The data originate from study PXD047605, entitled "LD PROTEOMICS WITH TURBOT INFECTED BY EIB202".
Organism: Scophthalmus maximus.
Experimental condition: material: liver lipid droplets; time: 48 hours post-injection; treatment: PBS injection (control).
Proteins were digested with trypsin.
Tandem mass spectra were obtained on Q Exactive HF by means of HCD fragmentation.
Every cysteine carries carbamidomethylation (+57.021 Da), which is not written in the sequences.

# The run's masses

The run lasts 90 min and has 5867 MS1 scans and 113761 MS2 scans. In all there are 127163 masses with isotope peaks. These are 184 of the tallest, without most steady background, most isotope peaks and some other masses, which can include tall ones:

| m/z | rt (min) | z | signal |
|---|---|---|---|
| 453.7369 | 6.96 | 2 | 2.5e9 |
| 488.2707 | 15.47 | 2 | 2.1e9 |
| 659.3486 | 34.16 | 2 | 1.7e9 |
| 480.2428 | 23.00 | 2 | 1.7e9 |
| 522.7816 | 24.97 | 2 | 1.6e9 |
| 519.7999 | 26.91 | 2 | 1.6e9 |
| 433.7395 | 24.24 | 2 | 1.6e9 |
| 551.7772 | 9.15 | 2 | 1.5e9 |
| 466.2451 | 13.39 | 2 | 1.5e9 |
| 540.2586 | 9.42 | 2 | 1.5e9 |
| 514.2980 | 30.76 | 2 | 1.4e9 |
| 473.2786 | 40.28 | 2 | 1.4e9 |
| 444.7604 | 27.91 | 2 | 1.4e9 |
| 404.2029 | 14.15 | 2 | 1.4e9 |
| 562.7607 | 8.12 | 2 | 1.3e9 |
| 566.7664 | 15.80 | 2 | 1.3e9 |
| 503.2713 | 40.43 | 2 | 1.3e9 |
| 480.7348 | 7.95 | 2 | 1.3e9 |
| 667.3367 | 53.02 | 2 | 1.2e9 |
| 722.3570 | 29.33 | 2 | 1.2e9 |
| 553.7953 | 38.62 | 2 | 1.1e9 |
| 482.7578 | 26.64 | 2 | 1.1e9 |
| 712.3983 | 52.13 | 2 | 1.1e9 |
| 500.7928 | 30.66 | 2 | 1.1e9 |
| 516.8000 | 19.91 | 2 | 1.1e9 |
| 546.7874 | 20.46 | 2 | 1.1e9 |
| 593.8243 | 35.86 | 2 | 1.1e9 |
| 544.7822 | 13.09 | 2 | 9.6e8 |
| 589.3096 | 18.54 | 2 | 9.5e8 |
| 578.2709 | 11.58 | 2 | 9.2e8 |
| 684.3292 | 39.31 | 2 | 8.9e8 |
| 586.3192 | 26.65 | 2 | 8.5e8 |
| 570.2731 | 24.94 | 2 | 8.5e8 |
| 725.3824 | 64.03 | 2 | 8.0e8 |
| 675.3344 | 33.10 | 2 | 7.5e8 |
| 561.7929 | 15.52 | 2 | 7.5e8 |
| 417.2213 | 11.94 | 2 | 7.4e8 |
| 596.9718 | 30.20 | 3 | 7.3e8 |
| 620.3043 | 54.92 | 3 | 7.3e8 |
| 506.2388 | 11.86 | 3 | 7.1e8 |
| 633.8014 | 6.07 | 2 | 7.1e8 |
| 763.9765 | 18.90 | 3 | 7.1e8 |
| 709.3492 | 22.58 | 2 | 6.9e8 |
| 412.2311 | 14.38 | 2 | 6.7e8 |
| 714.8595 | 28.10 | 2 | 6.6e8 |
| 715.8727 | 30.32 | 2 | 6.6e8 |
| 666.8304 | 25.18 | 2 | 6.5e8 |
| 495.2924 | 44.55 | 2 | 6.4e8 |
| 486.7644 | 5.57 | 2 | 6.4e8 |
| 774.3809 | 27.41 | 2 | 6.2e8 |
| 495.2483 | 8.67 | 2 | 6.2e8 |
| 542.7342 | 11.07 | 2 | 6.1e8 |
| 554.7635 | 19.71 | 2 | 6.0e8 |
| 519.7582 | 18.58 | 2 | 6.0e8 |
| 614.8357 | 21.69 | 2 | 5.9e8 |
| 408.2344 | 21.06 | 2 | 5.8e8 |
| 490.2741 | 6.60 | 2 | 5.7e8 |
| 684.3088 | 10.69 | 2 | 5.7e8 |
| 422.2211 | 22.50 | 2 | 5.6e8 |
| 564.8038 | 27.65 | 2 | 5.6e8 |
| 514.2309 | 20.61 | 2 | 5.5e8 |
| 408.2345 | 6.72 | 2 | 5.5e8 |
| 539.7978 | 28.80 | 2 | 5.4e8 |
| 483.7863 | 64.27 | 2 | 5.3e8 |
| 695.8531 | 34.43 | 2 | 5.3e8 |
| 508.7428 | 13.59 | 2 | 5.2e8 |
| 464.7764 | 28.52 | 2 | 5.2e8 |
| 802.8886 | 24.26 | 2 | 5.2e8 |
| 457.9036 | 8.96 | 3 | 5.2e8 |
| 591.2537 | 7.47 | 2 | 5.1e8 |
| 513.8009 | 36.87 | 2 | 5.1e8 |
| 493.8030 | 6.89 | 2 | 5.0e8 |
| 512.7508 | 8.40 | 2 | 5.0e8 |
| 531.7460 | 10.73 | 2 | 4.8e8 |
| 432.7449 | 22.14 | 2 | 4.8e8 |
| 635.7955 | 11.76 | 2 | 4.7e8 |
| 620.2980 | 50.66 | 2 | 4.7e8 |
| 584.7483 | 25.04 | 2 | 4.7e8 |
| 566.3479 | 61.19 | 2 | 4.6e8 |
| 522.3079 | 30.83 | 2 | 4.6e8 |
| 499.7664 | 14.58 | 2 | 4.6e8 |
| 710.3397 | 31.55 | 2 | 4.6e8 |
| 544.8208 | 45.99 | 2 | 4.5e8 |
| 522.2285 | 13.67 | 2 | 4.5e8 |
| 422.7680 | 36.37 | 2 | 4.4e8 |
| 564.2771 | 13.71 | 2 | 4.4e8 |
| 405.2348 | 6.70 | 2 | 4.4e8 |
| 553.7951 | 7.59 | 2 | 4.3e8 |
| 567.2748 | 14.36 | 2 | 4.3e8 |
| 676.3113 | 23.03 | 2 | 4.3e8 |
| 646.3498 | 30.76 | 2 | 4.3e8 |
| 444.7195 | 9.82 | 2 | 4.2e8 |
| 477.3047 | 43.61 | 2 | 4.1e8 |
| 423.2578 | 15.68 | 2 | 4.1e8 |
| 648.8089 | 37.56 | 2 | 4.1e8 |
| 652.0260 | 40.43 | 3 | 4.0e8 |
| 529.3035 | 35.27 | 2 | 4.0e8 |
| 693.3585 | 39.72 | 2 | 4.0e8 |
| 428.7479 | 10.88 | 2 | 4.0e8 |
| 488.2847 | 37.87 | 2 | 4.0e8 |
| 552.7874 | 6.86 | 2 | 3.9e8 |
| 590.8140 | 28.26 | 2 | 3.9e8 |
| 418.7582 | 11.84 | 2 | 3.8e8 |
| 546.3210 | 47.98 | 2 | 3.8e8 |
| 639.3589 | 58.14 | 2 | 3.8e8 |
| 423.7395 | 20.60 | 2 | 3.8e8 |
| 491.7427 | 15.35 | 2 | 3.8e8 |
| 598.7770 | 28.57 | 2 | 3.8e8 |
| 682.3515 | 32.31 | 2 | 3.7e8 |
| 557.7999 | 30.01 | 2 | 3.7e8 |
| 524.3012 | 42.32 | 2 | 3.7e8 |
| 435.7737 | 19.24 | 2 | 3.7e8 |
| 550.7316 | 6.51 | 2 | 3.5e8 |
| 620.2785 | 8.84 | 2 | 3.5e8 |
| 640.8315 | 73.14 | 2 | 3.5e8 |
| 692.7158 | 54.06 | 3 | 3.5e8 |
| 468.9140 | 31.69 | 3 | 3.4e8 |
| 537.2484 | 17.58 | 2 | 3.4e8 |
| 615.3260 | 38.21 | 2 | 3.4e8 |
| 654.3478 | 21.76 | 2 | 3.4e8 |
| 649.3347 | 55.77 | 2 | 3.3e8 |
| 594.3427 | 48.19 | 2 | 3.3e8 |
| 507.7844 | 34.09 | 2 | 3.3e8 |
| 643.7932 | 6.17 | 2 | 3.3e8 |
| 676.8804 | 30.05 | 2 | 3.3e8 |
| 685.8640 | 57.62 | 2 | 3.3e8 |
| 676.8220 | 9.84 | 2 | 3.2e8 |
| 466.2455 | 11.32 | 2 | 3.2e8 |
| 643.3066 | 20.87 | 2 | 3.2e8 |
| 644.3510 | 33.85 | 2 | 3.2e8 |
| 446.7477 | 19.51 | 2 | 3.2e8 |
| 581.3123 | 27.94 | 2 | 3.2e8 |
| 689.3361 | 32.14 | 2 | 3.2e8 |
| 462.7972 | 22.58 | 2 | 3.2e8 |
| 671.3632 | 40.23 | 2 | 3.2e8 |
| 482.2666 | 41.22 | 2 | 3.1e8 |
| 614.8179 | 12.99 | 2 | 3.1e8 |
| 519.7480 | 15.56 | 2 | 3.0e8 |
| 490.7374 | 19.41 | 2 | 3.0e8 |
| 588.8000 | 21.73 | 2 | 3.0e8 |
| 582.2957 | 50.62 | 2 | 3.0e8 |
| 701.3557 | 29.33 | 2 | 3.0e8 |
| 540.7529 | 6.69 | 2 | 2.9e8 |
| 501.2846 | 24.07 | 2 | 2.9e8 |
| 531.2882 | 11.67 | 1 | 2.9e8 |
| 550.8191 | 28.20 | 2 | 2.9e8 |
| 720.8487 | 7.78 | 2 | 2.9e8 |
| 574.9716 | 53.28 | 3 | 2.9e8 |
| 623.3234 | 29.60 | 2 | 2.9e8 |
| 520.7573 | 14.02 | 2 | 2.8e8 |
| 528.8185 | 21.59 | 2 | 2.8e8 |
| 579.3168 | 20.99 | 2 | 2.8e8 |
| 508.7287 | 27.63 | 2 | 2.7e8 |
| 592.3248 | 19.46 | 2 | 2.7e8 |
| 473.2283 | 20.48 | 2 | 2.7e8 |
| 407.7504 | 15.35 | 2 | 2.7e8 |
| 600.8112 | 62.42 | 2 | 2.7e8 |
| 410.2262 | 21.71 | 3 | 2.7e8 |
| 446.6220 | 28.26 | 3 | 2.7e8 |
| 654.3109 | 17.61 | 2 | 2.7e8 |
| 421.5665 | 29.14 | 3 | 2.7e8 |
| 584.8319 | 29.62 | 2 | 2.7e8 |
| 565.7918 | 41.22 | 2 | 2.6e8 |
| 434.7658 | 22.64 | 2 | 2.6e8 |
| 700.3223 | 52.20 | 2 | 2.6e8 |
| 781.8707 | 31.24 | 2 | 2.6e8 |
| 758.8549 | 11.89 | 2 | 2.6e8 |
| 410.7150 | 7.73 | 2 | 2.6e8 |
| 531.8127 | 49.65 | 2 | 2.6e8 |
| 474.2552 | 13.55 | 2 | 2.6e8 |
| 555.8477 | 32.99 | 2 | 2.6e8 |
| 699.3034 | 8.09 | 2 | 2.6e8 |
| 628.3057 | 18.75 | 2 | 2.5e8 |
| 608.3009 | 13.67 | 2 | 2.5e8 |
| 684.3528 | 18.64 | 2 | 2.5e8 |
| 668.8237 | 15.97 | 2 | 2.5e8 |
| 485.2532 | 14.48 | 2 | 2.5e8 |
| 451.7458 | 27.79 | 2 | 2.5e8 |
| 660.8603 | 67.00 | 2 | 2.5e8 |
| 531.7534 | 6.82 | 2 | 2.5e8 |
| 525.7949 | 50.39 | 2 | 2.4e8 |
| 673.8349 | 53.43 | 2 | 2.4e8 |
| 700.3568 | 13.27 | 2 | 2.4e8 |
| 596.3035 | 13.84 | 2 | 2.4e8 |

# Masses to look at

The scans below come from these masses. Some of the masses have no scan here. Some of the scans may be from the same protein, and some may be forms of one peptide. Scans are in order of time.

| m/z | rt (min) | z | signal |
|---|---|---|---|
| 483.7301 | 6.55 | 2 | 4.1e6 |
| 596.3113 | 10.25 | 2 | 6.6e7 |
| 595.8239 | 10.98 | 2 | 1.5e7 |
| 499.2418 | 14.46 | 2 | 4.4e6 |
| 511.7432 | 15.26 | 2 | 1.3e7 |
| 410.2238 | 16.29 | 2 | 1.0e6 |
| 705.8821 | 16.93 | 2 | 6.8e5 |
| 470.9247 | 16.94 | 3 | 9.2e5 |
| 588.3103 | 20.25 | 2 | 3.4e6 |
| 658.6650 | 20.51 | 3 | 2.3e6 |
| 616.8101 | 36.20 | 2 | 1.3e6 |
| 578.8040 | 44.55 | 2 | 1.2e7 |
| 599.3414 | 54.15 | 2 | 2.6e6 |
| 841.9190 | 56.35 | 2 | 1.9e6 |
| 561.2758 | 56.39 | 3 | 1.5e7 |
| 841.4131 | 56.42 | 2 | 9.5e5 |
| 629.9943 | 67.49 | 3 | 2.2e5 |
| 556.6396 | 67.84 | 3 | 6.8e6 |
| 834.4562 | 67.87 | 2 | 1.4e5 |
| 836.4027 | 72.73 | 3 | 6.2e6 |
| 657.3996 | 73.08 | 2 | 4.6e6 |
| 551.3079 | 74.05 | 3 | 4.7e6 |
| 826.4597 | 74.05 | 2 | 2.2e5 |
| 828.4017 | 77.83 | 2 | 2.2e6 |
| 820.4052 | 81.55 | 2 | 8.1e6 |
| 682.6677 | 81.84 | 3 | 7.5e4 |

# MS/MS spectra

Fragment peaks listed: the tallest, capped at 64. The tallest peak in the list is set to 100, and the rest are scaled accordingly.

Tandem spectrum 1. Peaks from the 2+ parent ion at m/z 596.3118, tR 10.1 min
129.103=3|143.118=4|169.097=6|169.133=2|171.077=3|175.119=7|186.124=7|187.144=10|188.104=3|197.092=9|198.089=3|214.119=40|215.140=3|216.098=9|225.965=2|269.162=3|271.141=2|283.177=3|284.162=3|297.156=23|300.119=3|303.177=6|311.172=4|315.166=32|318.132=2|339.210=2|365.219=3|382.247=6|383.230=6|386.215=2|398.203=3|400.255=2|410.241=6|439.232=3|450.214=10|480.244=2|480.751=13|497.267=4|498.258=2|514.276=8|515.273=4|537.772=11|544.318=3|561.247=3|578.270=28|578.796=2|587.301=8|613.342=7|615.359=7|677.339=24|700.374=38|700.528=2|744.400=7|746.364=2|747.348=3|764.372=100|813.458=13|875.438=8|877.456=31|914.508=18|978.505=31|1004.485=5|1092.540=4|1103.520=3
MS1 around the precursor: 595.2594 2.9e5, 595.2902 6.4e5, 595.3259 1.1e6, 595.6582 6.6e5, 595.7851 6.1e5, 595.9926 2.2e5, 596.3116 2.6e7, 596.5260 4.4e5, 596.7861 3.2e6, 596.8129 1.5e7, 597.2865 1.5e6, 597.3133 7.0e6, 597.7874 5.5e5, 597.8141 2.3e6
Best match: VNTLSVQM[Oxidation]QR (near certain, 99%)
From: Trifunctional enzyme subunit alpha, mitochondrial (hadhab, A0A8D3CAX4)
Annotated peaks:
mz,ion
175.119,y_1
303.177,y_2
450.214,y_3
578.270,y_4
677.339,y_5
764.372,y_6
877.456,y_7
439.232,y_7++
978.505,y_8
1092.540,y_9
214.119,b_2
315.166,b_3
386.215,y_3-CH4SO
514.276,y_4-CH4SO
561.247,y_4-NH3
613.342,y_5-CH4SO
700.374,y_6-CH4SO
746.364,y_6-H2O
747.348,y_6-NH3
813.458,y_7-CH4SO
914.508,y_8-CH4SO
480.751,y_8-H2O++
537.772,y_9-H2O++
197.092,b_2-NH3
297.156,b_3-H2O
410.241,b_4-H2O
497.267,b_5-H2O
498.258,b_5-NH3
186.124,a_2
587.301,precursor-H2O++
187.144,internal TL-CO
188.104,internal NT-CO
198.089,internal NT-H2O
215.140,internal TL
216.098,internal NT

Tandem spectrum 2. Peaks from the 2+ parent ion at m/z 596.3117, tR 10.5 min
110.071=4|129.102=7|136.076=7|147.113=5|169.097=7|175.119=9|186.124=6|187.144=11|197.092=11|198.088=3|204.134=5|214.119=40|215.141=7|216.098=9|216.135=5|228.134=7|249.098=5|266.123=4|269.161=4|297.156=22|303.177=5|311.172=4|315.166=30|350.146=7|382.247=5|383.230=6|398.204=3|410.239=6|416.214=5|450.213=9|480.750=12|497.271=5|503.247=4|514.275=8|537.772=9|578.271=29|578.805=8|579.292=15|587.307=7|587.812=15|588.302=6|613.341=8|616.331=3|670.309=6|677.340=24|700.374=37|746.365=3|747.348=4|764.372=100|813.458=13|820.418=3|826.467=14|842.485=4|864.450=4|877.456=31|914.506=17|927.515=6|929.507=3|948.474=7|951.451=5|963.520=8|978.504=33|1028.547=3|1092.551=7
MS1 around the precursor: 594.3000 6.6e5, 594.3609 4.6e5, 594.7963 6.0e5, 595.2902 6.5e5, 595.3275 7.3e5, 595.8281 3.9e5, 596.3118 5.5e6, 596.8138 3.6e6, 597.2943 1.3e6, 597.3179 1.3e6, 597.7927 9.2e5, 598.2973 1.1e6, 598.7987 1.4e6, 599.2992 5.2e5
The same precursor as scan 1 and at about the same time. Recurring here: that scan's y_2, y_3, y_4, y_5, y_6, y_7, y_8 and y_9.
Best match: VNTLSVQM[Oxidation]QR (near certain, 99%)
From: Trifunctional enzyme subunit alpha, mitochondrial (hadhab, A0A8D3CAX4)
Annotated peaks:
mz,ion
175.119,y_1
303.177,y_2
450.213,y_3
578.271,y_4
677.340,y_5
764.372,y_6
877.456,y_7
978.504,y_8
1092.551,y_9
214.119,b_2
315.166,b_3
514.275,y_4-CH4SO
613.341,y_5-CH4SO
700.374,y_6-CH4SO
746.365,y_6-H2O
747.348,y_6-NH3
813.458,y_7-CH4SO
914.506,y_8-CH4SO
480.750,y_8-H2O++
1028.547,y_9-CH4SO
537.772,y_9-H2O++
197.092,b_2-NH3
297.156,b_3-H2O
410.239,b_4-H2O
497.271,b_5-H2O
186.124,a_2
587.307,precursor-H2O++
187.144,internal TL-CO
198.088,internal NT-H2O
215.141,internal TL
216.098,internal NT
228.134,internal VQ
416.214,internal NTLS

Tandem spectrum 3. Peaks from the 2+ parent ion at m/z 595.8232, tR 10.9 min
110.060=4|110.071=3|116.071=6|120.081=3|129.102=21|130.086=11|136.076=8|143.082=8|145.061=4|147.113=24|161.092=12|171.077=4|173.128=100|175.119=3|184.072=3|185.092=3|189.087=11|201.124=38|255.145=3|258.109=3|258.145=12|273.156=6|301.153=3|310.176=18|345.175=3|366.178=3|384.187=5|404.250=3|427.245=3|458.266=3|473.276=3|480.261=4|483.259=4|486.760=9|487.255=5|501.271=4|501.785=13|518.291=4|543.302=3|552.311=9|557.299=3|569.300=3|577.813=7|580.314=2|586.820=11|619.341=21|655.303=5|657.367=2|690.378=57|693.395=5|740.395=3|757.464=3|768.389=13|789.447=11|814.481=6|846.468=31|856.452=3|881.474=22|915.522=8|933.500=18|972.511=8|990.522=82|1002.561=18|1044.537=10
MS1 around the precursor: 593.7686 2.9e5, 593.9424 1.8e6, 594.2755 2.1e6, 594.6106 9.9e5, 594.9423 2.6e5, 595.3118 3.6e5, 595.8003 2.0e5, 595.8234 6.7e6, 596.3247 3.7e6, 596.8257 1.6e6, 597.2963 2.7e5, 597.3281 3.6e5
Best match: EKSLNTVTGGGK (likely, 75%)
From: Sterile alpha motif domain-containing protein 3-like (SMAX5B_016920, A0A2U9CJY2), if the peptide is right
Annotated peaks:
mz,ion
147.113,y_1
518.291,y_6
619.341,y_7
310.176,y_7++
846.468,y_9
933.500,y_10
258.145,b_2
345.175,b_3
458.266,b_4
1044.537,b_11
129.102,y_1-H2O
130.086,y_1-NH3
301.153,y_4-NH3
501.271,y_6-NH3
856.452,b_8-NH3
586.820,precursor-H2O++

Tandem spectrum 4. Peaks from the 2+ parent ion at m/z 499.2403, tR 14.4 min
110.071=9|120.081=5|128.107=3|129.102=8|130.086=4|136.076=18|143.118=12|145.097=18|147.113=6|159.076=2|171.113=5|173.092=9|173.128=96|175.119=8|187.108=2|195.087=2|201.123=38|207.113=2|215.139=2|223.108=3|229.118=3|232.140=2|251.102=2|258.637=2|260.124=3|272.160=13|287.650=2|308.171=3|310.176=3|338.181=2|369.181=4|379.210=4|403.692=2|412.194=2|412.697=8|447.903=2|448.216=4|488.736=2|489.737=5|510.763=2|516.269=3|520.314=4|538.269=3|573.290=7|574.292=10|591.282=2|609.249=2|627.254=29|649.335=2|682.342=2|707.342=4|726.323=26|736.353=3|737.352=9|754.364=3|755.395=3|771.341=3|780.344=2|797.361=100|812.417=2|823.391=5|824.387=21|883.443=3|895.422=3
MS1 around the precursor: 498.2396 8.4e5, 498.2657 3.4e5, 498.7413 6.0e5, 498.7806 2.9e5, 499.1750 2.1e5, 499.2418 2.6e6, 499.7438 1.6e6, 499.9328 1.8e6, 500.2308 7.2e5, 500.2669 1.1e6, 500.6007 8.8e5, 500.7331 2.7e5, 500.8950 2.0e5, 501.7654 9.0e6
Best match: SIAVECYR (likely, 70%)
From: 3-dehydrosphinganine reductase (kdsr, A0A2U9BJ74), if the peptide is right
Annotated peaks:
mz,ion
175.119,y_1
338.181,y_2
627.254,y_4
726.323,y_5
797.361,y_6
201.123,b_2
272.160,b_3
609.249,y_4-H2O
173.128,a_2
143.118,internal AV-CO
171.113,internal AV
229.118,internal VE
136.076,Y immonium

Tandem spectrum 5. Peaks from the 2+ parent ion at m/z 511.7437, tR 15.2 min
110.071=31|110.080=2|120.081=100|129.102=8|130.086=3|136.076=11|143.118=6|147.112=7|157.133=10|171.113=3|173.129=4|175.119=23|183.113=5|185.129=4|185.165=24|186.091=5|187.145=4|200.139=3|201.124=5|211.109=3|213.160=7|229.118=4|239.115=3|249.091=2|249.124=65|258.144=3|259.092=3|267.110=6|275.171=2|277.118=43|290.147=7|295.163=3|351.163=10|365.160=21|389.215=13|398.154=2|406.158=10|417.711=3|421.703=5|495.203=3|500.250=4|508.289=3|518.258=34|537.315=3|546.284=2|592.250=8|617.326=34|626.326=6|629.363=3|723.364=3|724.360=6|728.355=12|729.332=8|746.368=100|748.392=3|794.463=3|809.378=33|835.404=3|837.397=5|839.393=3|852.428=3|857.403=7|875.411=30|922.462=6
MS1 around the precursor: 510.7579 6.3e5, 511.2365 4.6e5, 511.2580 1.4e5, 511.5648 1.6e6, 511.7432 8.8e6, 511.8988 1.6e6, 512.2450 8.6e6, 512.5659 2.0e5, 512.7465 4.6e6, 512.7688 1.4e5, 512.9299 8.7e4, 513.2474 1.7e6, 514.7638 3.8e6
Best match: FEEVEVDR (near certain, 99%)
From: 3-dehydrosphinganine reductase (kdsr, A0A2U9BJ74)
Annotated peaks:
mz,ion
175.119,y_1
290.147,y_2
389.215,y_3
518.258,y_4
617.326,y_5
746.368,y_6
875.411,y_7
277.118,b_2
406.158,b_3
500.250,y_4-H2O
728.355,y_6-H2O
857.403,y_7-H2O
249.124,a_2
201.124,internal EV-CO
211.109,internal EV-H2O
229.118,internal EV
259.092,internal EE
120.081,F immonium

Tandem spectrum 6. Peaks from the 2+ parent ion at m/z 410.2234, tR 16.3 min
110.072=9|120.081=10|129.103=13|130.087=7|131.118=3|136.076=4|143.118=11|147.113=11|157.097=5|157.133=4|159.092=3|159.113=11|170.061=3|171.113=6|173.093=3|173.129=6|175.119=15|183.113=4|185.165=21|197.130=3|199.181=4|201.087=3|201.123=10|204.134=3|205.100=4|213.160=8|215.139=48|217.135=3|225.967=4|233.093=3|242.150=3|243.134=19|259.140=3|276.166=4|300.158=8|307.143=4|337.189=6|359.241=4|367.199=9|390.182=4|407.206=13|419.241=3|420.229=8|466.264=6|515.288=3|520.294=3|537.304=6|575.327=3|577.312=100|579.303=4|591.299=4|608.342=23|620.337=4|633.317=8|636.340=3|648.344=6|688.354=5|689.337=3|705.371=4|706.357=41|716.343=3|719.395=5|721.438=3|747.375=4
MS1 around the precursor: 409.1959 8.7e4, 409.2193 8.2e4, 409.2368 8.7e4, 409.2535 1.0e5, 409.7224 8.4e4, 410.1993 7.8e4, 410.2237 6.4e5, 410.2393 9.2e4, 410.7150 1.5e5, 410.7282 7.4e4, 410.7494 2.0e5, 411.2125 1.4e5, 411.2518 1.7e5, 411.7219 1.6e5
Best match: LEGIMTR (near certain, 99%)
From: Structural maintenance of chromosomes protein (F2P81_010514, A0A6A4T0U6)
Annotated peaks:
mz,ion
175.119,y_1
276.166,y_2
407.206,y_3
520.294,y_4
577.312,y_5
706.357,y_6
243.134,b_2
300.158,b_3
259.140,y_2-NH3
390.182,y_3-NH3
215.139,a_2
143.118,internal GI-CO
171.113,internal GI
205.100,internal MT-CO
233.093,internal MT

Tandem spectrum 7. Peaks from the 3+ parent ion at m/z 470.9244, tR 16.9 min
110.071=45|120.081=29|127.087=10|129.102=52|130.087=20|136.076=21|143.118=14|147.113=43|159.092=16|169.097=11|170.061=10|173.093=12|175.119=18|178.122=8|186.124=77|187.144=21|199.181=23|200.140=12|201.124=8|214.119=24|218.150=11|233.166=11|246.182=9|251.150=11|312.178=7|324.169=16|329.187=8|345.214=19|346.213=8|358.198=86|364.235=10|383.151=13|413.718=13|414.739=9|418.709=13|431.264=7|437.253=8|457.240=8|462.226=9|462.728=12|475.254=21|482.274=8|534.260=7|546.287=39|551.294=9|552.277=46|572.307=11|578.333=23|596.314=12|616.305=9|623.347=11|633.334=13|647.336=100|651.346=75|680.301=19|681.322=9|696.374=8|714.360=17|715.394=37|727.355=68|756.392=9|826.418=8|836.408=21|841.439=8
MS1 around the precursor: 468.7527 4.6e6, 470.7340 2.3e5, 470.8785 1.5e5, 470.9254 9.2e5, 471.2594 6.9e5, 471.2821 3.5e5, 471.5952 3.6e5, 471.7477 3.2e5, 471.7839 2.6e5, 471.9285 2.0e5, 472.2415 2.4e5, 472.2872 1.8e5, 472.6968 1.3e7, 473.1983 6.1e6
Best match: VSHIDVITAEQAK (near certain, 99%)
From: Structural maintenance of chromosomes protein (F2P81_010514, A0A6A4T0U6)
Annotated peaks:
mz,ion
147.113,y_1
218.150,y_2
346.213,y_3
475.254,y_4
546.287,y_5
647.336,y_6
324.169,b_3
437.253,b_4
552.277,b_5
651.346,b_6
129.102,y_1-H2O
130.087,y_1-NH3
200.140,y_2-H2O
201.124,y_2-NH3
457.240,y_4-H2O
169.097,b_2-H2O
633.334,b_6-H2O
623.347,a_6
110.071,H immonium

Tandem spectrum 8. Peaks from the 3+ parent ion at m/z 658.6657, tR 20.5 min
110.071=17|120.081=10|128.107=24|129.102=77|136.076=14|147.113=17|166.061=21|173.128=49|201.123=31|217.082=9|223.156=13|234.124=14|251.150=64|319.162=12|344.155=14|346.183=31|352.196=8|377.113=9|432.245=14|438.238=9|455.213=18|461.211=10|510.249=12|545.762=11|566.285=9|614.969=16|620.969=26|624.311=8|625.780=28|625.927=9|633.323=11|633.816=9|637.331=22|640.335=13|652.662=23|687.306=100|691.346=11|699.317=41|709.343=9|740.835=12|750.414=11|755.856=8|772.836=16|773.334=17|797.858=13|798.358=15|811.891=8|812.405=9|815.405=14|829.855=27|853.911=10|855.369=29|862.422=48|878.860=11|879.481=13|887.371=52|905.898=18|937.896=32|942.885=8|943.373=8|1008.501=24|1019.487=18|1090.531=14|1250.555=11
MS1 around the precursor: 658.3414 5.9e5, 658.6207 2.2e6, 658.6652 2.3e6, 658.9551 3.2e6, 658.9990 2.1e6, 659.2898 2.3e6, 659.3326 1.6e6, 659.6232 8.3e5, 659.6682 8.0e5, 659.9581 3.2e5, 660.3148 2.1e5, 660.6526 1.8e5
Best match: LHTLEDEKEELAQYQK (near certain, 99%)
From: Structural maintenance of chromosomes protein (F2P81_010514, A0A6A4T0U6)
Annotated peaks:
mz,ion
147.113,y_1
438.238,y_3
637.331,y_5
750.414,y_6
1008.501,y_8
633.323,y_10++
811.891,y_13++
862.422,y_14++
620.969,y_15+++
251.150,b_2
352.196,b_3
129.102,y_1-H2O
624.311,y_10-H2O++
853.911,y_14-NH3++
691.346,b_6-H2O
223.156,a_2
652.662,precursor-H2O+++
110.071,H immonium
136.076,Y immonium
Looks chimeric with: VTDNM[Oxidation]FCAGFKPEDGNR [z=3] - b_2 201.123, y_3 346.183, y_4 461.211, y_6 687.306, y_7 815.405, y_9 1019.487, y_10 1090.531, y_11 1250.555

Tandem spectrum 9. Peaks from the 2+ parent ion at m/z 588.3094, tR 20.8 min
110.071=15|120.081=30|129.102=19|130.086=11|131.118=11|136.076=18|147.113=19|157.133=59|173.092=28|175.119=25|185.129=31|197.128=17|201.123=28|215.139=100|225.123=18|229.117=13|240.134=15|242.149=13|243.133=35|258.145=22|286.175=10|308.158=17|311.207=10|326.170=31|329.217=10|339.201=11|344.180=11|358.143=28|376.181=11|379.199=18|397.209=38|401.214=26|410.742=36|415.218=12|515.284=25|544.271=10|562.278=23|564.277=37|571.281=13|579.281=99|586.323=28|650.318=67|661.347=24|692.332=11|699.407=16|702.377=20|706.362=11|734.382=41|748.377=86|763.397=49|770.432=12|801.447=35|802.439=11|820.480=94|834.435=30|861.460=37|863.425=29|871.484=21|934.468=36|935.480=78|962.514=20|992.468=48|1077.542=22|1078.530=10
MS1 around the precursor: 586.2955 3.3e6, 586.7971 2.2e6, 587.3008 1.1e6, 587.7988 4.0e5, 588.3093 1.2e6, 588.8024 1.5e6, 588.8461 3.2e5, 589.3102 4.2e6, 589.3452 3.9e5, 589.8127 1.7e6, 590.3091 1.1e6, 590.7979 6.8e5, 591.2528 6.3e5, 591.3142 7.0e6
Compared with scan 2, this peptide measures about 16.00 Da lighter. Shared peaks include scan 2's y_1. Shifted by that mass: that scan's y_4 to 562.278, y_5 to 661.347, y_6 to 748.377, y_7 to 861.460, y_8 to 962.514.
Best match: VNTLSVQMQR (very likely, 90%)
From: Trifunctional enzyme subunit alpha, mitochondrial (hadhab, A0A8D3CAX4)
Annotated peaks:
mz,ion
175.119,y_1
562.278,y_4
661.347,y_5
748.377,y_6
861.460,y_7
962.514,y_8
515.284,b_5
544.271,y_4-H2O
Looks chimeric with: EITALAPSTM[Oxidation]K [z=2] - y_1 147.113, b_2 243.133, b_3 344.180, b_4 415.218, y_5 579.281, y_6 650.318, y_8 834.435

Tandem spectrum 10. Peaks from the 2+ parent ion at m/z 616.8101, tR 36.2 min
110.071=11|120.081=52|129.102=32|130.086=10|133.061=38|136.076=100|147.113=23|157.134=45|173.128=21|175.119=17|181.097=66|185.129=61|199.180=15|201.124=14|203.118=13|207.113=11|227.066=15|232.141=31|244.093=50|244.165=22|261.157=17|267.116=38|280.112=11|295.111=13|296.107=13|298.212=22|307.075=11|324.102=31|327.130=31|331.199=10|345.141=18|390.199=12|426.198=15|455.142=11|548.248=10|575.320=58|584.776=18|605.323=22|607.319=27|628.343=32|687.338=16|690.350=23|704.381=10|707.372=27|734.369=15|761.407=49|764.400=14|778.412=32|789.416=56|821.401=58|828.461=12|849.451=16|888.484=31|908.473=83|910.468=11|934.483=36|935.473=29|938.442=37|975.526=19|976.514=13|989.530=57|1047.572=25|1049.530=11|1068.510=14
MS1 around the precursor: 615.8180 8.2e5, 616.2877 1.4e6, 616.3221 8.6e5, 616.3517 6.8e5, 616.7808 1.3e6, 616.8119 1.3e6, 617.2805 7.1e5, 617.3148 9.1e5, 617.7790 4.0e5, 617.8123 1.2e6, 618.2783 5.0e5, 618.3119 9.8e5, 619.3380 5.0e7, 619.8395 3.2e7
Best match: DQTVVDPFSPK (near certain, 99%)
From: Structural maintenance of chromosomes protein (F2P81_010514, A0A6A4T0U6)
Annotated peaks:
mz,ion
147.113,y_1
244.165,y_2
331.199,y_3
575.320,y_5
690.350,y_6
789.416,y_7
888.484,y_8
989.530,y_9
244.093,b_2
345.141,b_3
129.102,y_1-H2O
130.086,y_1-NH3
227.066,b_2-NH3
327.130,b_3-H2O
426.198,b_4-H2O
1068.510,b_10-H2O
120.081,F immonium
Looks chimeric with: AILLSETSEIR [z=2] - y_1 175.119, b_2 185.129, b_3 298.212, y_5 605.323, y_6 734.369, y_7 821.401, y_8 934.483, y_9 1047.572

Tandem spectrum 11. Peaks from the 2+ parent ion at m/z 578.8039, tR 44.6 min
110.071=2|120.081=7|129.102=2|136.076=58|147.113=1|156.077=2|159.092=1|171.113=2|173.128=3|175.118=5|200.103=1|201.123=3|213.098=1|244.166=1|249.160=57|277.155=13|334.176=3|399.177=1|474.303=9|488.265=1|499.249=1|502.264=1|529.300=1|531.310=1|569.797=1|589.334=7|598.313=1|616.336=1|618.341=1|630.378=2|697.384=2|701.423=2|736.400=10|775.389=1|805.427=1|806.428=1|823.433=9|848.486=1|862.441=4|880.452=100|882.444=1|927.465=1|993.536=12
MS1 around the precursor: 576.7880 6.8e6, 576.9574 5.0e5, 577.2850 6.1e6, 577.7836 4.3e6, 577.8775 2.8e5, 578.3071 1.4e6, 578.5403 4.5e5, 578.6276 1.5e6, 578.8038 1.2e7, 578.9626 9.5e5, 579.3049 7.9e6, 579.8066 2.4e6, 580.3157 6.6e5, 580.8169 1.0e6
Best match: YLGSFDSIVR (near certain, 99%)
From: 3-dehydrosphinganine reductase (kdsr, A0A2U9BJ74)
Annotated peaks:
mz,ion
175.118,y_1
474.303,y_4
589.334,y_5
736.400,y_6
823.433,y_7
880.452,y_8
993.536,y_9
277.155,b_2
334.176,b_3
805.427,y_7-H2O
862.441,y_8-H2O
488.265,y_9-H2O++
249.160,a_2
569.797,precursor-H2O++
171.113,internal LG
173.128,internal SI-CO
201.123,internal SI
120.081,F immonium
136.076,Y immonium

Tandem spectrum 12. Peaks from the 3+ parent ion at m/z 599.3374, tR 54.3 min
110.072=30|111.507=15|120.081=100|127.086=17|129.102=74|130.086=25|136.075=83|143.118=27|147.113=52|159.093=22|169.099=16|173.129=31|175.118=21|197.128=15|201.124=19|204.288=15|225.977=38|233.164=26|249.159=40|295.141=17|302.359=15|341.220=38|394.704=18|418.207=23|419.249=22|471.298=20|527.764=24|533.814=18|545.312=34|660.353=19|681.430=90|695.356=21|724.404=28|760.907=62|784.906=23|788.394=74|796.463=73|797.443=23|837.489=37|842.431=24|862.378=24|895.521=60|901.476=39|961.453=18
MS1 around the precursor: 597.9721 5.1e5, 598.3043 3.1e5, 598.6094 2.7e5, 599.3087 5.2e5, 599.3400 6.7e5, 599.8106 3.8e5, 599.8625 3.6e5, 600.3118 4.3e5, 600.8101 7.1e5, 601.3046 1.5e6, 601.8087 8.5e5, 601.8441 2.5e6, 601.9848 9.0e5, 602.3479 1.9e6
Best match: KM[Oxidation]GLVDQLVDPLGPGLK (very likely, 90%)
From: Trifunctional enzyme subunit alpha, mitochondrial (hadhab, A0A8D3CAX4)
Annotated peaks:
mz,ion
147.113,y_1
471.298,y_5
681.430,y_7
341.220,y_7++
796.463,y_8
895.521,y_9
545.312,b_5
788.394,b_7
394.704,b_7++
901.476,b_8
129.102,y_1-H2O
130.086,y_1-NH3
724.404,b_7-CH4SO
837.489,b_8-CH4SO

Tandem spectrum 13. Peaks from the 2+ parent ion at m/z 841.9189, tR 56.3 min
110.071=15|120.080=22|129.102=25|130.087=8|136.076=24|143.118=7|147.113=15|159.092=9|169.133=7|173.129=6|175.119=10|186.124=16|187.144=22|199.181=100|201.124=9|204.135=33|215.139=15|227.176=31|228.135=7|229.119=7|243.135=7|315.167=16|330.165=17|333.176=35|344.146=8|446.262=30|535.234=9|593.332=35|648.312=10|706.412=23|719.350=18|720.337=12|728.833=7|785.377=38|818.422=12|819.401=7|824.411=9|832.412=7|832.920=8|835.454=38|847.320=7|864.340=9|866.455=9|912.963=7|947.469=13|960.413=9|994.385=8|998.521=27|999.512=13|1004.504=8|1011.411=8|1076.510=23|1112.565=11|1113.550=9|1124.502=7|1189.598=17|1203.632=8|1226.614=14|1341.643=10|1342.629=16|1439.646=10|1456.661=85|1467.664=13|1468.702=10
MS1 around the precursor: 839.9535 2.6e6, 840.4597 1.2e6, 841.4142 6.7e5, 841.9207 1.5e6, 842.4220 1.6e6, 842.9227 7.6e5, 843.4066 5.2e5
Best match: TIDYLEEVAIECAR picked at isotope +1 (very likely, 90%)
From: Trifunctional enzyme subunit alpha, mitochondrial (hadhab, A0A8D3CAX4)
Annotated peaks:
mz,ion
175.119,y_1
535.234,y_4
648.312,y_5
719.350,y_6
818.422,y_7
947.469,y_8
1076.510,y_9
1189.598,y_10
1467.664,y_12
215.139,b_2
330.165,b_3
187.144,a_2
832.412,precursor-H2O++
136.076,Y immonium
832.920,precursor-H2O++ iso1

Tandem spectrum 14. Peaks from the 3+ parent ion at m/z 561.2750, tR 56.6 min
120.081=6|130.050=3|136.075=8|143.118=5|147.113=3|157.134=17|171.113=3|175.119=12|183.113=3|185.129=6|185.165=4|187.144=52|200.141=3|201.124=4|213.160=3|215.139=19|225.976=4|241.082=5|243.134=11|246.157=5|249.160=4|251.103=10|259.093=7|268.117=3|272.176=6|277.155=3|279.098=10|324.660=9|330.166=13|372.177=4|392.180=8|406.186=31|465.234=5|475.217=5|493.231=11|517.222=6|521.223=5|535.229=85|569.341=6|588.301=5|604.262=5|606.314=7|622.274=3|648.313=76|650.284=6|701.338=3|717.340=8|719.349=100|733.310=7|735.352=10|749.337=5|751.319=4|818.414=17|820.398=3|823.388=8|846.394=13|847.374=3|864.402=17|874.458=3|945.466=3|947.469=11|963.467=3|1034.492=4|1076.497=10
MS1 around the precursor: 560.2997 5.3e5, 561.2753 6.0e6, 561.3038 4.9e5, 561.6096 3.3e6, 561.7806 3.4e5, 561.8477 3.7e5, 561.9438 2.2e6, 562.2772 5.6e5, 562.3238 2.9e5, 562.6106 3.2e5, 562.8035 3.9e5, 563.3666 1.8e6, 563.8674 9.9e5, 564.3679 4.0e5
Best match: TIDYLEEVAIECAR (near certain, 99%)
From: Trifunctional enzyme subunit alpha, mitochondrial (hadhab, A0A8D3CAX4)
Annotated peaks:
mz,ion
175.119,y_1
246.157,y_2
406.186,y_3
535.229,y_4
268.117,y_4++
648.313,y_5
324.660,y_5++
719.349,y_6
818.414,y_7
947.469,y_8
1076.497,y_9
215.139,b_2
330.166,b_3
493.231,b_4
606.314,b_5
735.352,b_6
864.402,b_7
963.467,b_8
1034.492,b_9
517.222,y_4-H2O
701.338,y_6-H2O
465.234,y_8-H2O++
475.217,b_4-H2O
588.301,b_5-H2O
717.340,b_6-H2O
846.394,b_7-H2O
945.466,b_8-H2O
187.144,a_2
143.118,internal VA-CO
157.134,internal AI-CO
171.113,internal VA
185.129,internal AI
241.082,internal EE-H2O
243.134,internal LE
249.160,internal YL-CO
251.103,internal DY-CO
259.093,internal EE
277.155,internal YL
279.098,internal DY
372.177,internal LEE
392.180,internal IDY
521.223,internal DYLE
136.075,Y immonium

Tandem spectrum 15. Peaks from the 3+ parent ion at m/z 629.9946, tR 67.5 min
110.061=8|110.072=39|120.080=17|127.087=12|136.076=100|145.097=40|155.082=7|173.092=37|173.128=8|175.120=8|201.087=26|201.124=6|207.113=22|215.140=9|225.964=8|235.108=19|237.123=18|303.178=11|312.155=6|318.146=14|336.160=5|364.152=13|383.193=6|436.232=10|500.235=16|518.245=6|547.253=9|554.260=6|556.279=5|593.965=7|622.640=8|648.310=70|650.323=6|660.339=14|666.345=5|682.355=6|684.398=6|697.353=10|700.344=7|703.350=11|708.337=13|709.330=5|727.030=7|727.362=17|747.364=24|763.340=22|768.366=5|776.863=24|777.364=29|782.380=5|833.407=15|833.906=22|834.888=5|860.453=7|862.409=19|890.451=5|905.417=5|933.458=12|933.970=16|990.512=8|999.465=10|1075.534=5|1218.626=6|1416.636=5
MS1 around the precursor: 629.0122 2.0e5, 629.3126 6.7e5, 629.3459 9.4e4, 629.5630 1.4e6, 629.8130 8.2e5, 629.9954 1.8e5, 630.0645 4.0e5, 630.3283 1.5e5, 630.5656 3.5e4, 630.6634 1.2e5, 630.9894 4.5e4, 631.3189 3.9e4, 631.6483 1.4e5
Best match: AELGTDLLSQLSLEDQR (near certain, 99%)
From: Structural maintenance of chromosomes protein (F2P81_010514, A0A6A4T0U6)
Annotated peaks:
mz,ion
175.120,y_1
303.178,y_2
547.253,y_4
660.339,y_5
747.364,y_6
860.453,y_7
1075.534,y_9
201.087,b_2
700.344,b_7
173.092,a_2
Looks chimeric with: ATYAELSILHSDTLHVDPDNFR [z=4] - y_3 436.232, y_5 648.310, y_6 763.340, y_7 862.409, y_8 999.465

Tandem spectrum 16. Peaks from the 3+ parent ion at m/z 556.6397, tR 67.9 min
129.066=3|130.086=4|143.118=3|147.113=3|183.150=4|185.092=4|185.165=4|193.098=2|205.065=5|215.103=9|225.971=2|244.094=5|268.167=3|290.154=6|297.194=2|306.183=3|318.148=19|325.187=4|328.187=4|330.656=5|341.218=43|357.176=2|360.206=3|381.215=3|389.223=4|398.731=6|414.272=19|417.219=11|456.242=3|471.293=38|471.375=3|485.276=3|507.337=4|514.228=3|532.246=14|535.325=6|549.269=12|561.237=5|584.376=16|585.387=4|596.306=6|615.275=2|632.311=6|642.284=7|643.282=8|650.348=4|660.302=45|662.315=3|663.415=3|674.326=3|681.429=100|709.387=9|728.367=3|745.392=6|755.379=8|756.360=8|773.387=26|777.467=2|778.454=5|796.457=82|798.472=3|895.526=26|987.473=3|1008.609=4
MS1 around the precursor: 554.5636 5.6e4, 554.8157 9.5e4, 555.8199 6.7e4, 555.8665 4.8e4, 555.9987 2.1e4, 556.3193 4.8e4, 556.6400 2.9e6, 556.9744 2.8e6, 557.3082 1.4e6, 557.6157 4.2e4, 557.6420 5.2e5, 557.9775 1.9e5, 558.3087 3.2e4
Against scan 12, this peptide measures about 128.09 Da lighter. The peaks in common include that scan's y_1, y_5, y_7, y_7++, y_8 and y_9. Shifted by that mass: scan 12's b_5 to 417.219 (b_4 here), b_7 to 660.302 (b_6 here), b_8 to 773.387 (b_7 here).
Best match: M[Oxidation]GLVDQLVDPLGPGLK (near certain, 99%)
From: Trifunctional enzyme subunit alpha, mitochondrial (hadhab, A0A8D3CAX4)
Annotated peaks:
mz,ion
147.113,y_1
414.272,y_4
471.293,y_5
584.376,y_6
681.429,y_7
341.218,y_7++
796.457,y_8
398.731,y_8++
895.526,y_9
1008.609,y_10
205.065,b_2
318.148,b_3
417.219,b_4
532.246,b_5
660.302,b_6
773.387,b_7
130.086,y_1-NH3
514.228,b_5-H2O
596.306,b_6-CH4SO
643.282,b_6-NH3
709.387,b_7-CH4SO
755.379,b_7-H2O
756.360,b_7-NH3
290.154,a_3
389.223,a_4
632.311,a_6
745.392,a_7
215.103,internal VD
244.094,internal DQ
268.167,internal PLG
325.187,internal LGPG
328.187,internal LVD
357.176,internal DQL
456.242,internal LVDQ
535.325,internal PLGPGL

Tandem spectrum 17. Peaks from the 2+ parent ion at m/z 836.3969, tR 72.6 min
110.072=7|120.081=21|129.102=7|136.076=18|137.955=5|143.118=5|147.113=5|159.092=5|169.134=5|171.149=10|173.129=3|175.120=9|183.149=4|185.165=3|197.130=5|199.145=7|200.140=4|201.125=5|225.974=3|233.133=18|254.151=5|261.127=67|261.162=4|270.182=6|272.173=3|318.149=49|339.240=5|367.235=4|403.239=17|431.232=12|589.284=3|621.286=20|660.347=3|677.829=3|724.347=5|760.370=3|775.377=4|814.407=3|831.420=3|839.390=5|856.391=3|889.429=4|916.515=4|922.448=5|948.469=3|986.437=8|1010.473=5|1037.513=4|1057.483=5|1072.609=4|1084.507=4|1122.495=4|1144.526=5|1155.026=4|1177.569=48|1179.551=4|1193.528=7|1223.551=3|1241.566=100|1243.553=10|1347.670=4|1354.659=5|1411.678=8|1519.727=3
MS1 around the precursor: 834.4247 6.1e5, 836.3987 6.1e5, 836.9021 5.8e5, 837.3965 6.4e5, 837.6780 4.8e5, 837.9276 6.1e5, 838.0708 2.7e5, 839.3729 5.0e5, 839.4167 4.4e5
Best match: M[Oxidation]LGLPSAFDMM[Oxidation]LTGR (toss-up, 55%) / M[Oxidation]LGLPSAFDM[Oxidation]MLTGR (toss-up, 45%)
The peaks do not settle the modification site.
From: Trifunctional enzyme subunit alpha, mitochondrial (hadhab, A0A8D3CAX4)
Annotated peaks (top candidate):
mz,ion
175.120,y_1
724.347,y_6
986.437,y_8
1057.483,y_9
1144.526,y_10
1241.566,y_11
621.286,y_11++
1354.659,y_12
677.829,y_12++
1411.678,y_13
261.127,b_2
318.149,b_3
431.232,b_4
660.347,y_6-CH4SO
775.377,y_7-CH4SO
922.448,y_8-CH4SO
1177.569,y_11-CH4SO
1223.551,y_11-H2O
589.284,y_11-CH4SO++
1347.670,y_13-CH4SO
197.130,b_2-CH4SO
254.151,b_3-CH4SO
367.235,b_4-CH4SO
233.133,a_2
403.239,a_4
120.081,F immonium

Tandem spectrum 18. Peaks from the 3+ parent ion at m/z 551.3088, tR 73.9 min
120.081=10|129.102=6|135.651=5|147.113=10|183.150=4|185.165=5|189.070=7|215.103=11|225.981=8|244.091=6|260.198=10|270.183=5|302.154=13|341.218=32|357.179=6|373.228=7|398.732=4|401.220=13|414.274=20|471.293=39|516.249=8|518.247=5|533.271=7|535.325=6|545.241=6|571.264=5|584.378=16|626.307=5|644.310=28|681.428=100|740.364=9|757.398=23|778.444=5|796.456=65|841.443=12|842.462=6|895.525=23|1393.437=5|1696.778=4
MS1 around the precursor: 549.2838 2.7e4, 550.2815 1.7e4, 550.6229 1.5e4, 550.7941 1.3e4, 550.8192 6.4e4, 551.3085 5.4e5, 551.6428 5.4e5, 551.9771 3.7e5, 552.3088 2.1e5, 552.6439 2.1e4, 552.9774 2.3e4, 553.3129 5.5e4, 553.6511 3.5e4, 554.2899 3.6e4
Relative to scan 16, the neutral mass is about 15.99 Da lighter. Shared peaks include scan 16's y_4, y_5, y_6, y_7, y_7++, y_8, y_8++ and y_9. Shifted by that mass: that scan's b_2 to 189.070, b_3 to 302.154, b_4 to 401.220, b_5 to 516.249, b_6 to 644.310.
Best match: MGLVDQLVDPLGPGLK (near certain, 99%)
From: Trifunctional enzyme subunit alpha, mitochondrial (hadhab, A0A8D3CAX4)
Annotated peaks:
mz,ion
147.113,y_1
260.198,y_2
414.274,y_4
471.293,y_5
584.378,y_6
681.428,y_7
341.218,y_7++
796.456,y_8
398.732,y_8++
895.525,y_9
189.070,b_2
302.154,b_3
401.220,b_4
516.249,b_5
644.310,b_6
757.398,b_7
129.102,y_1-H2O
778.444,y_8-H2O
740.364,b_7-NH3
373.228,a_4
215.103,internal VD
244.091,internal DQ
270.183,internal GLV
357.179,internal DQL
535.325,internal PLGPGL

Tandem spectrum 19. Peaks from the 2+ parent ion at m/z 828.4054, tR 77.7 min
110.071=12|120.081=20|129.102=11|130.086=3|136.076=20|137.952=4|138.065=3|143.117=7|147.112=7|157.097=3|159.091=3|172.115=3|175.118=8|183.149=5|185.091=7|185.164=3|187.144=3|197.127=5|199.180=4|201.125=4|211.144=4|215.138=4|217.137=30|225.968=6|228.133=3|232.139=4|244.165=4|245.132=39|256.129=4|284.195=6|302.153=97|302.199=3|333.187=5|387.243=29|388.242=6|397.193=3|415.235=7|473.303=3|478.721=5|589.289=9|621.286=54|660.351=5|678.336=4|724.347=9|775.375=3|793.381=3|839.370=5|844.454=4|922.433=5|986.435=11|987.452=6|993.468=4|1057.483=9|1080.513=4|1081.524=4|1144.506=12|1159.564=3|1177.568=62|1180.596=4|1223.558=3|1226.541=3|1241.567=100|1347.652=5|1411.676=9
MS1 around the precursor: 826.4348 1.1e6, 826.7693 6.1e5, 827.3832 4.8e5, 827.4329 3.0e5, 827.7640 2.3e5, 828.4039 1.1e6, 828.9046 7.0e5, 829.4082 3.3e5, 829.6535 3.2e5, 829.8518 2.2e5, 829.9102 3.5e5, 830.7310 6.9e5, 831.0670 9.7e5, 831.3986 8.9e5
Best match: MLGLPSAFDM[Oxidation]MLTGR (toss-up, 50%) / MLGLPSAFDMM[Oxidation]LTGR (toss-up, 45%)
The peaks do not settle the modification site.
From: Trifunctional enzyme subunit alpha, mitochondrial (hadhab, A0A8D3CAX4)
Annotated peaks (top candidate):
mz,ion
175.118,y_1
232.139,y_2
333.187,y_3
724.347,y_6
839.370,y_7
986.435,y_8
1057.483,y_9
1144.506,y_10
1241.567,y_11
621.286,y_11++
1411.676,y_13
245.132,b_2
302.153,b_3
415.235,b_4
660.351,y_6-CH4SO
775.375,y_7-CH4SO
1080.513,y_10-CH4SO
1177.568,y_11-CH4SO
1223.558,y_11-H2O
589.289,y_11-CH4SO++
217.137,a_2
387.243,a_4
157.097,internal PS-CO
183.149,internal LP-CO
185.091,internal PS
187.144,internal LT-CO
197.127,internal LT-H2O
211.144,internal LP
215.138,internal LT
256.129,internal PSA
284.195,internal LGL
120.081,F immonium
1081.524,y_10-CH4SO iso1

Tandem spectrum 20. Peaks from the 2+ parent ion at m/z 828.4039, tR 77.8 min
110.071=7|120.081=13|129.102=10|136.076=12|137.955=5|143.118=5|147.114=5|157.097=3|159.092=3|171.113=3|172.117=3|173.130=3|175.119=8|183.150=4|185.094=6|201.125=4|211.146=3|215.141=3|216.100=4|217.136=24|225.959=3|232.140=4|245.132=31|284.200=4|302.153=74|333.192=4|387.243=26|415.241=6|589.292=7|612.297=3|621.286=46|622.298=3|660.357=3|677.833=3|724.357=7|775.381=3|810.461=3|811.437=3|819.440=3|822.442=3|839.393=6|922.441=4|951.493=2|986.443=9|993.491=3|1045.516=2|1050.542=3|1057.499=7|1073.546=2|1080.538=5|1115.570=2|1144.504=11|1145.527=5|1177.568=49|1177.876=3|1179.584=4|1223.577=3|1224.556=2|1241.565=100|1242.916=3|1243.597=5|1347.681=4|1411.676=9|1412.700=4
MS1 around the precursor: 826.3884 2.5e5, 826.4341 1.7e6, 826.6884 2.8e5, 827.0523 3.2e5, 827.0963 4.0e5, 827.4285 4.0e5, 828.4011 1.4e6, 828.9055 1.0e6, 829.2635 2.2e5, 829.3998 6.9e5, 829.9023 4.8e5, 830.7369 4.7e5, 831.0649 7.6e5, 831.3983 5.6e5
Best match: MLGLPSAFDM[Oxidation]MLTGR (toss-up, 50%) / MLGLPSAFDMM[Oxidation]LTGR (toss-up, 50%)
The peaks do not settle the modification site.
From: Trifunctional enzyme subunit alpha, mitochondrial (hadhab, A0A8D3CAX4)
Annotated peaks (top candidate):
mz,ion
175.119,y_1
232.140,y_2
333.192,y_3
724.357,y_6
986.443,y_8
1144.504,y_10
1241.565,y_11
621.286,y_11++
677.833,y_12++
1411.676,y_13
245.132,b_2
302.153,b_3
415.241,b_4
775.381,y_7-CH4SO
922.441,y_8-CH4SO
1177.568,y_11-CH4SO
1224.556,y_11-NH3
589.292,y_11-CH4SO++
1347.681,y_13-CH4SO
217.136,a_2
387.243,a_4
143.118,internal LG-CO
157.097,internal PS-CO
171.113,internal LG
183.150,internal LP-CO
185.094,internal PS
211.146,internal LP
215.141,internal LT
120.081,F immonium

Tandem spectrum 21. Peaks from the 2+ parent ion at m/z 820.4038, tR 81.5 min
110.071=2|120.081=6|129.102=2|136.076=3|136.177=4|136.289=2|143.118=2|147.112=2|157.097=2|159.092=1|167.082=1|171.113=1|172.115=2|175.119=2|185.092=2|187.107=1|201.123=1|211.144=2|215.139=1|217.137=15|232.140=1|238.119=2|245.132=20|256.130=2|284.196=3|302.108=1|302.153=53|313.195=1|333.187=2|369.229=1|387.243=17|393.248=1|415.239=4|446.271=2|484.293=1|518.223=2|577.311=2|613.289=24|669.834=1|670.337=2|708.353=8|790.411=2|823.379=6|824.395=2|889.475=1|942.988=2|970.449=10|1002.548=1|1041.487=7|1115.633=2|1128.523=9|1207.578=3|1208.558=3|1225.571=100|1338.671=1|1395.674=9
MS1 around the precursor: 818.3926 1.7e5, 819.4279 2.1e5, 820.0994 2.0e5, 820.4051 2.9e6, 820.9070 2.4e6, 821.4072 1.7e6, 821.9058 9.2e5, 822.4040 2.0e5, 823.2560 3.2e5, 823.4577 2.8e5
Best match: MLGLPSAFDMMLTGR (near certain, 99%)
From: Trifunctional enzyme subunit alpha, mitochondrial (hadhab, A0A8D3CAX4)
Annotated peaks:
mz,ion
175.119,y_1
232.140,y_2
333.187,y_3
446.271,y_4
577.311,y_5
708.353,y_6
823.379,y_7
970.449,y_8
1041.487,y_9
1128.523,y_10
1225.571,y_11
613.289,y_11++
669.834,y_12++
1395.674,y_13
245.132,b_2
302.153,b_3
415.239,b_4
217.137,a_2
387.243,a_4
143.118,internal LG-CO
157.097,internal PS-CO
167.082,internal PS-H2O
171.113,internal LG
185.092,internal PS
211.144,internal LP
215.139,internal LT
238.119,internal PSA-H2O
256.130,internal PSA
284.196,internal LGL
518.223,internal PSAFD
120.081,F immonium
670.337,y_12++ iso1

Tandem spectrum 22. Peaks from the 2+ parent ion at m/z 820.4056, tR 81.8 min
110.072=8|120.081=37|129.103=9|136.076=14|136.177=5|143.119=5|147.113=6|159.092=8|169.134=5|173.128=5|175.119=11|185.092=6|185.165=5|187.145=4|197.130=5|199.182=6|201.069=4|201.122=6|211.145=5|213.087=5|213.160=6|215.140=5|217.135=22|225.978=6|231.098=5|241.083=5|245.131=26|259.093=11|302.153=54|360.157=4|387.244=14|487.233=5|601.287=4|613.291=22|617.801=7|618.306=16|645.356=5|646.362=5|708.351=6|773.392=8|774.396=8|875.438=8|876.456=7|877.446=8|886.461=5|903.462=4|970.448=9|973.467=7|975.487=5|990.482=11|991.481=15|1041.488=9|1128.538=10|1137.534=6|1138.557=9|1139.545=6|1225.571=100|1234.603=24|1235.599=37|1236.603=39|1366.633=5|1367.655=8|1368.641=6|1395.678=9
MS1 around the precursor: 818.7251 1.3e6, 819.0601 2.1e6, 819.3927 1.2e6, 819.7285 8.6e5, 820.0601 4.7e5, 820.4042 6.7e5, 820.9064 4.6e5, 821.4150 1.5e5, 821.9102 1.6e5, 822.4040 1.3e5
Same precursor as scan 21 and at about the same time. The peaks in common include that scan's b_3, y_1, y_6, y_8, y_9, y_11, y_11++ and y_13.
Best match: MLGLPSAFDMMLTGR (near certain, 99%)
From: Trifunctional enzyme subunit alpha, mitochondrial (hadhab, A0A8D3CAX4)
Annotated peaks:
mz,ion
175.119,y_1
708.351,y_6
970.448,y_8
1041.488,y_9
1225.571,y_11
613.291,y_11++
1395.678,y_13
245.131,b_2
302.153,b_3
217.135,a_2
185.092,internal PS
187.145,internal LT-CO
197.130,internal LT-H2O
211.145,internal LP
215.140,internal LT
120.081,F immonium

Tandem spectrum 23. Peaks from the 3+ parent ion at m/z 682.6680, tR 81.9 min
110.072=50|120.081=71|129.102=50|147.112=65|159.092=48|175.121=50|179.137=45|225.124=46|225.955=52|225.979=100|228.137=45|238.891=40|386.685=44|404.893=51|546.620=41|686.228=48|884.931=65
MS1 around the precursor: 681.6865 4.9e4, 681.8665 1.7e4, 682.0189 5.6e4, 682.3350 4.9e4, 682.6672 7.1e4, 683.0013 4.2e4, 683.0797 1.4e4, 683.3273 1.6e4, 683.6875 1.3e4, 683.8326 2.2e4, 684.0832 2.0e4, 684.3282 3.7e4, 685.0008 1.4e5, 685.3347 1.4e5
Best match: unknown

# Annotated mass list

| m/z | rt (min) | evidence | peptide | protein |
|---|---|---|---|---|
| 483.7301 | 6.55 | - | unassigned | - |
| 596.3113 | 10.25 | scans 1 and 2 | VNTLSVQM[Oxidation]QR | hadhab |
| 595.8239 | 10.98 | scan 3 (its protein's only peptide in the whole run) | EKSLNTVTGGGK (uncertain) | Sterile alpha motif domain-containing protein 3-like (A0A2U9CJY2), if the peptide is right (rests on one peptide) |
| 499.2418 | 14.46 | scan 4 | SIAVECYR (uncertain) | kdsr, if the peptide is right |
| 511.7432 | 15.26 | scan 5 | FEEVEVDR | kdsr |
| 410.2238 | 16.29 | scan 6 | LEGIMTR | Structural maintenance of chromosomes protein (A0A6A4T0U6) |
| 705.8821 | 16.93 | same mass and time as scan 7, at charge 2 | VSHIDVITAEQAK | Structural maintenance of chromosomes protein (A0A6A4T0U6) |
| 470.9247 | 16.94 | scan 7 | VSHIDVITAEQAK | Structural maintenance of chromosomes protein (A0A6A4T0U6) |
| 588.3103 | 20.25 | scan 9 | VNTLSVQMQR | hadhab |
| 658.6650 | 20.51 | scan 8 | LHTLEDEKEELAQYQK | Structural maintenance of chromosomes protein (A0A6A4T0U6) |
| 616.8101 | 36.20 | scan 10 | DQTVVDPFSPK | Structural maintenance of chromosomes protein (A0A6A4T0U6) |
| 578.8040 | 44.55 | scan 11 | YLGSFDSIVR | kdsr |
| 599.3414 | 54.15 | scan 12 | KM[Oxidation]GLVDQLVDPLGPGLK | hadhab |
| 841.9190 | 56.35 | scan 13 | TIDYLEEVAIECAR picked at isotope +1 | hadhab |
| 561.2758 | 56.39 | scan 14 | TIDYLEEVAIECAR | hadhab |
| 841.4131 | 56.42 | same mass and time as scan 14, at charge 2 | TIDYLEEVAIECAR | hadhab |
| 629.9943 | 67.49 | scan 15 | AELGTDLLSQLSLEDQR | Structural maintenance of chromosomes protein (A0A6A4T0U6) |
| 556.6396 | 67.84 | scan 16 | M[Oxidation]GLVDQLVDPLGPGLK | hadhab |
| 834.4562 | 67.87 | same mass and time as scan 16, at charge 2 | M[Oxidation]GLVDQLVDPLGPGLK | hadhab |
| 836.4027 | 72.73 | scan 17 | M[Oxidation]LGLPSAFDMM[Oxidation]LTGR (site uncertain) | hadhab |
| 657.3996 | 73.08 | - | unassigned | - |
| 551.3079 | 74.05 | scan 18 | MGLVDQLVDPLGPGLK | hadhab |
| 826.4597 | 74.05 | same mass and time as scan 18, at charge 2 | MGLVDQLVDPLGPGLK | hadhab |
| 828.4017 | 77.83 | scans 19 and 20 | MLGLPSAFDM[Oxidation]MLTGR (site uncertain) | hadhab |
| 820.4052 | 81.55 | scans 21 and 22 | MLGLPSAFDMMLTGR | hadhab |
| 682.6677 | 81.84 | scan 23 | unassigned | - |

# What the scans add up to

- Scans 1, 2, 9, 12, 13, 14, 16, 17, 18, 19, 20, 21 and 22: 5 peptides of Trifunctional enzyme subunit alpha, mitochondrial (hadhab, A0A8D3CAX4). These scans cover residues 69-78, 199-213, 222-238 and 244-257 of its 771 residues.
- Scans 5 and 11: 2 peptides of 3-dehydrosphinganine reductase (kdsr, A0A2U9BJ74). These scans cover residues 157-164 and 334-343 of its 359 residues. Scan 4 may belong here too.
- Scans 6, 7, 8, 10 and 15: 5 peptides of Structural maintenance of chromosomes protein (F2P81_010514, A0A6A4T0U6). These scans cover residues 16-26, 200-215, 738-754, 780-786 and 1154-1166 of its 1176 residues.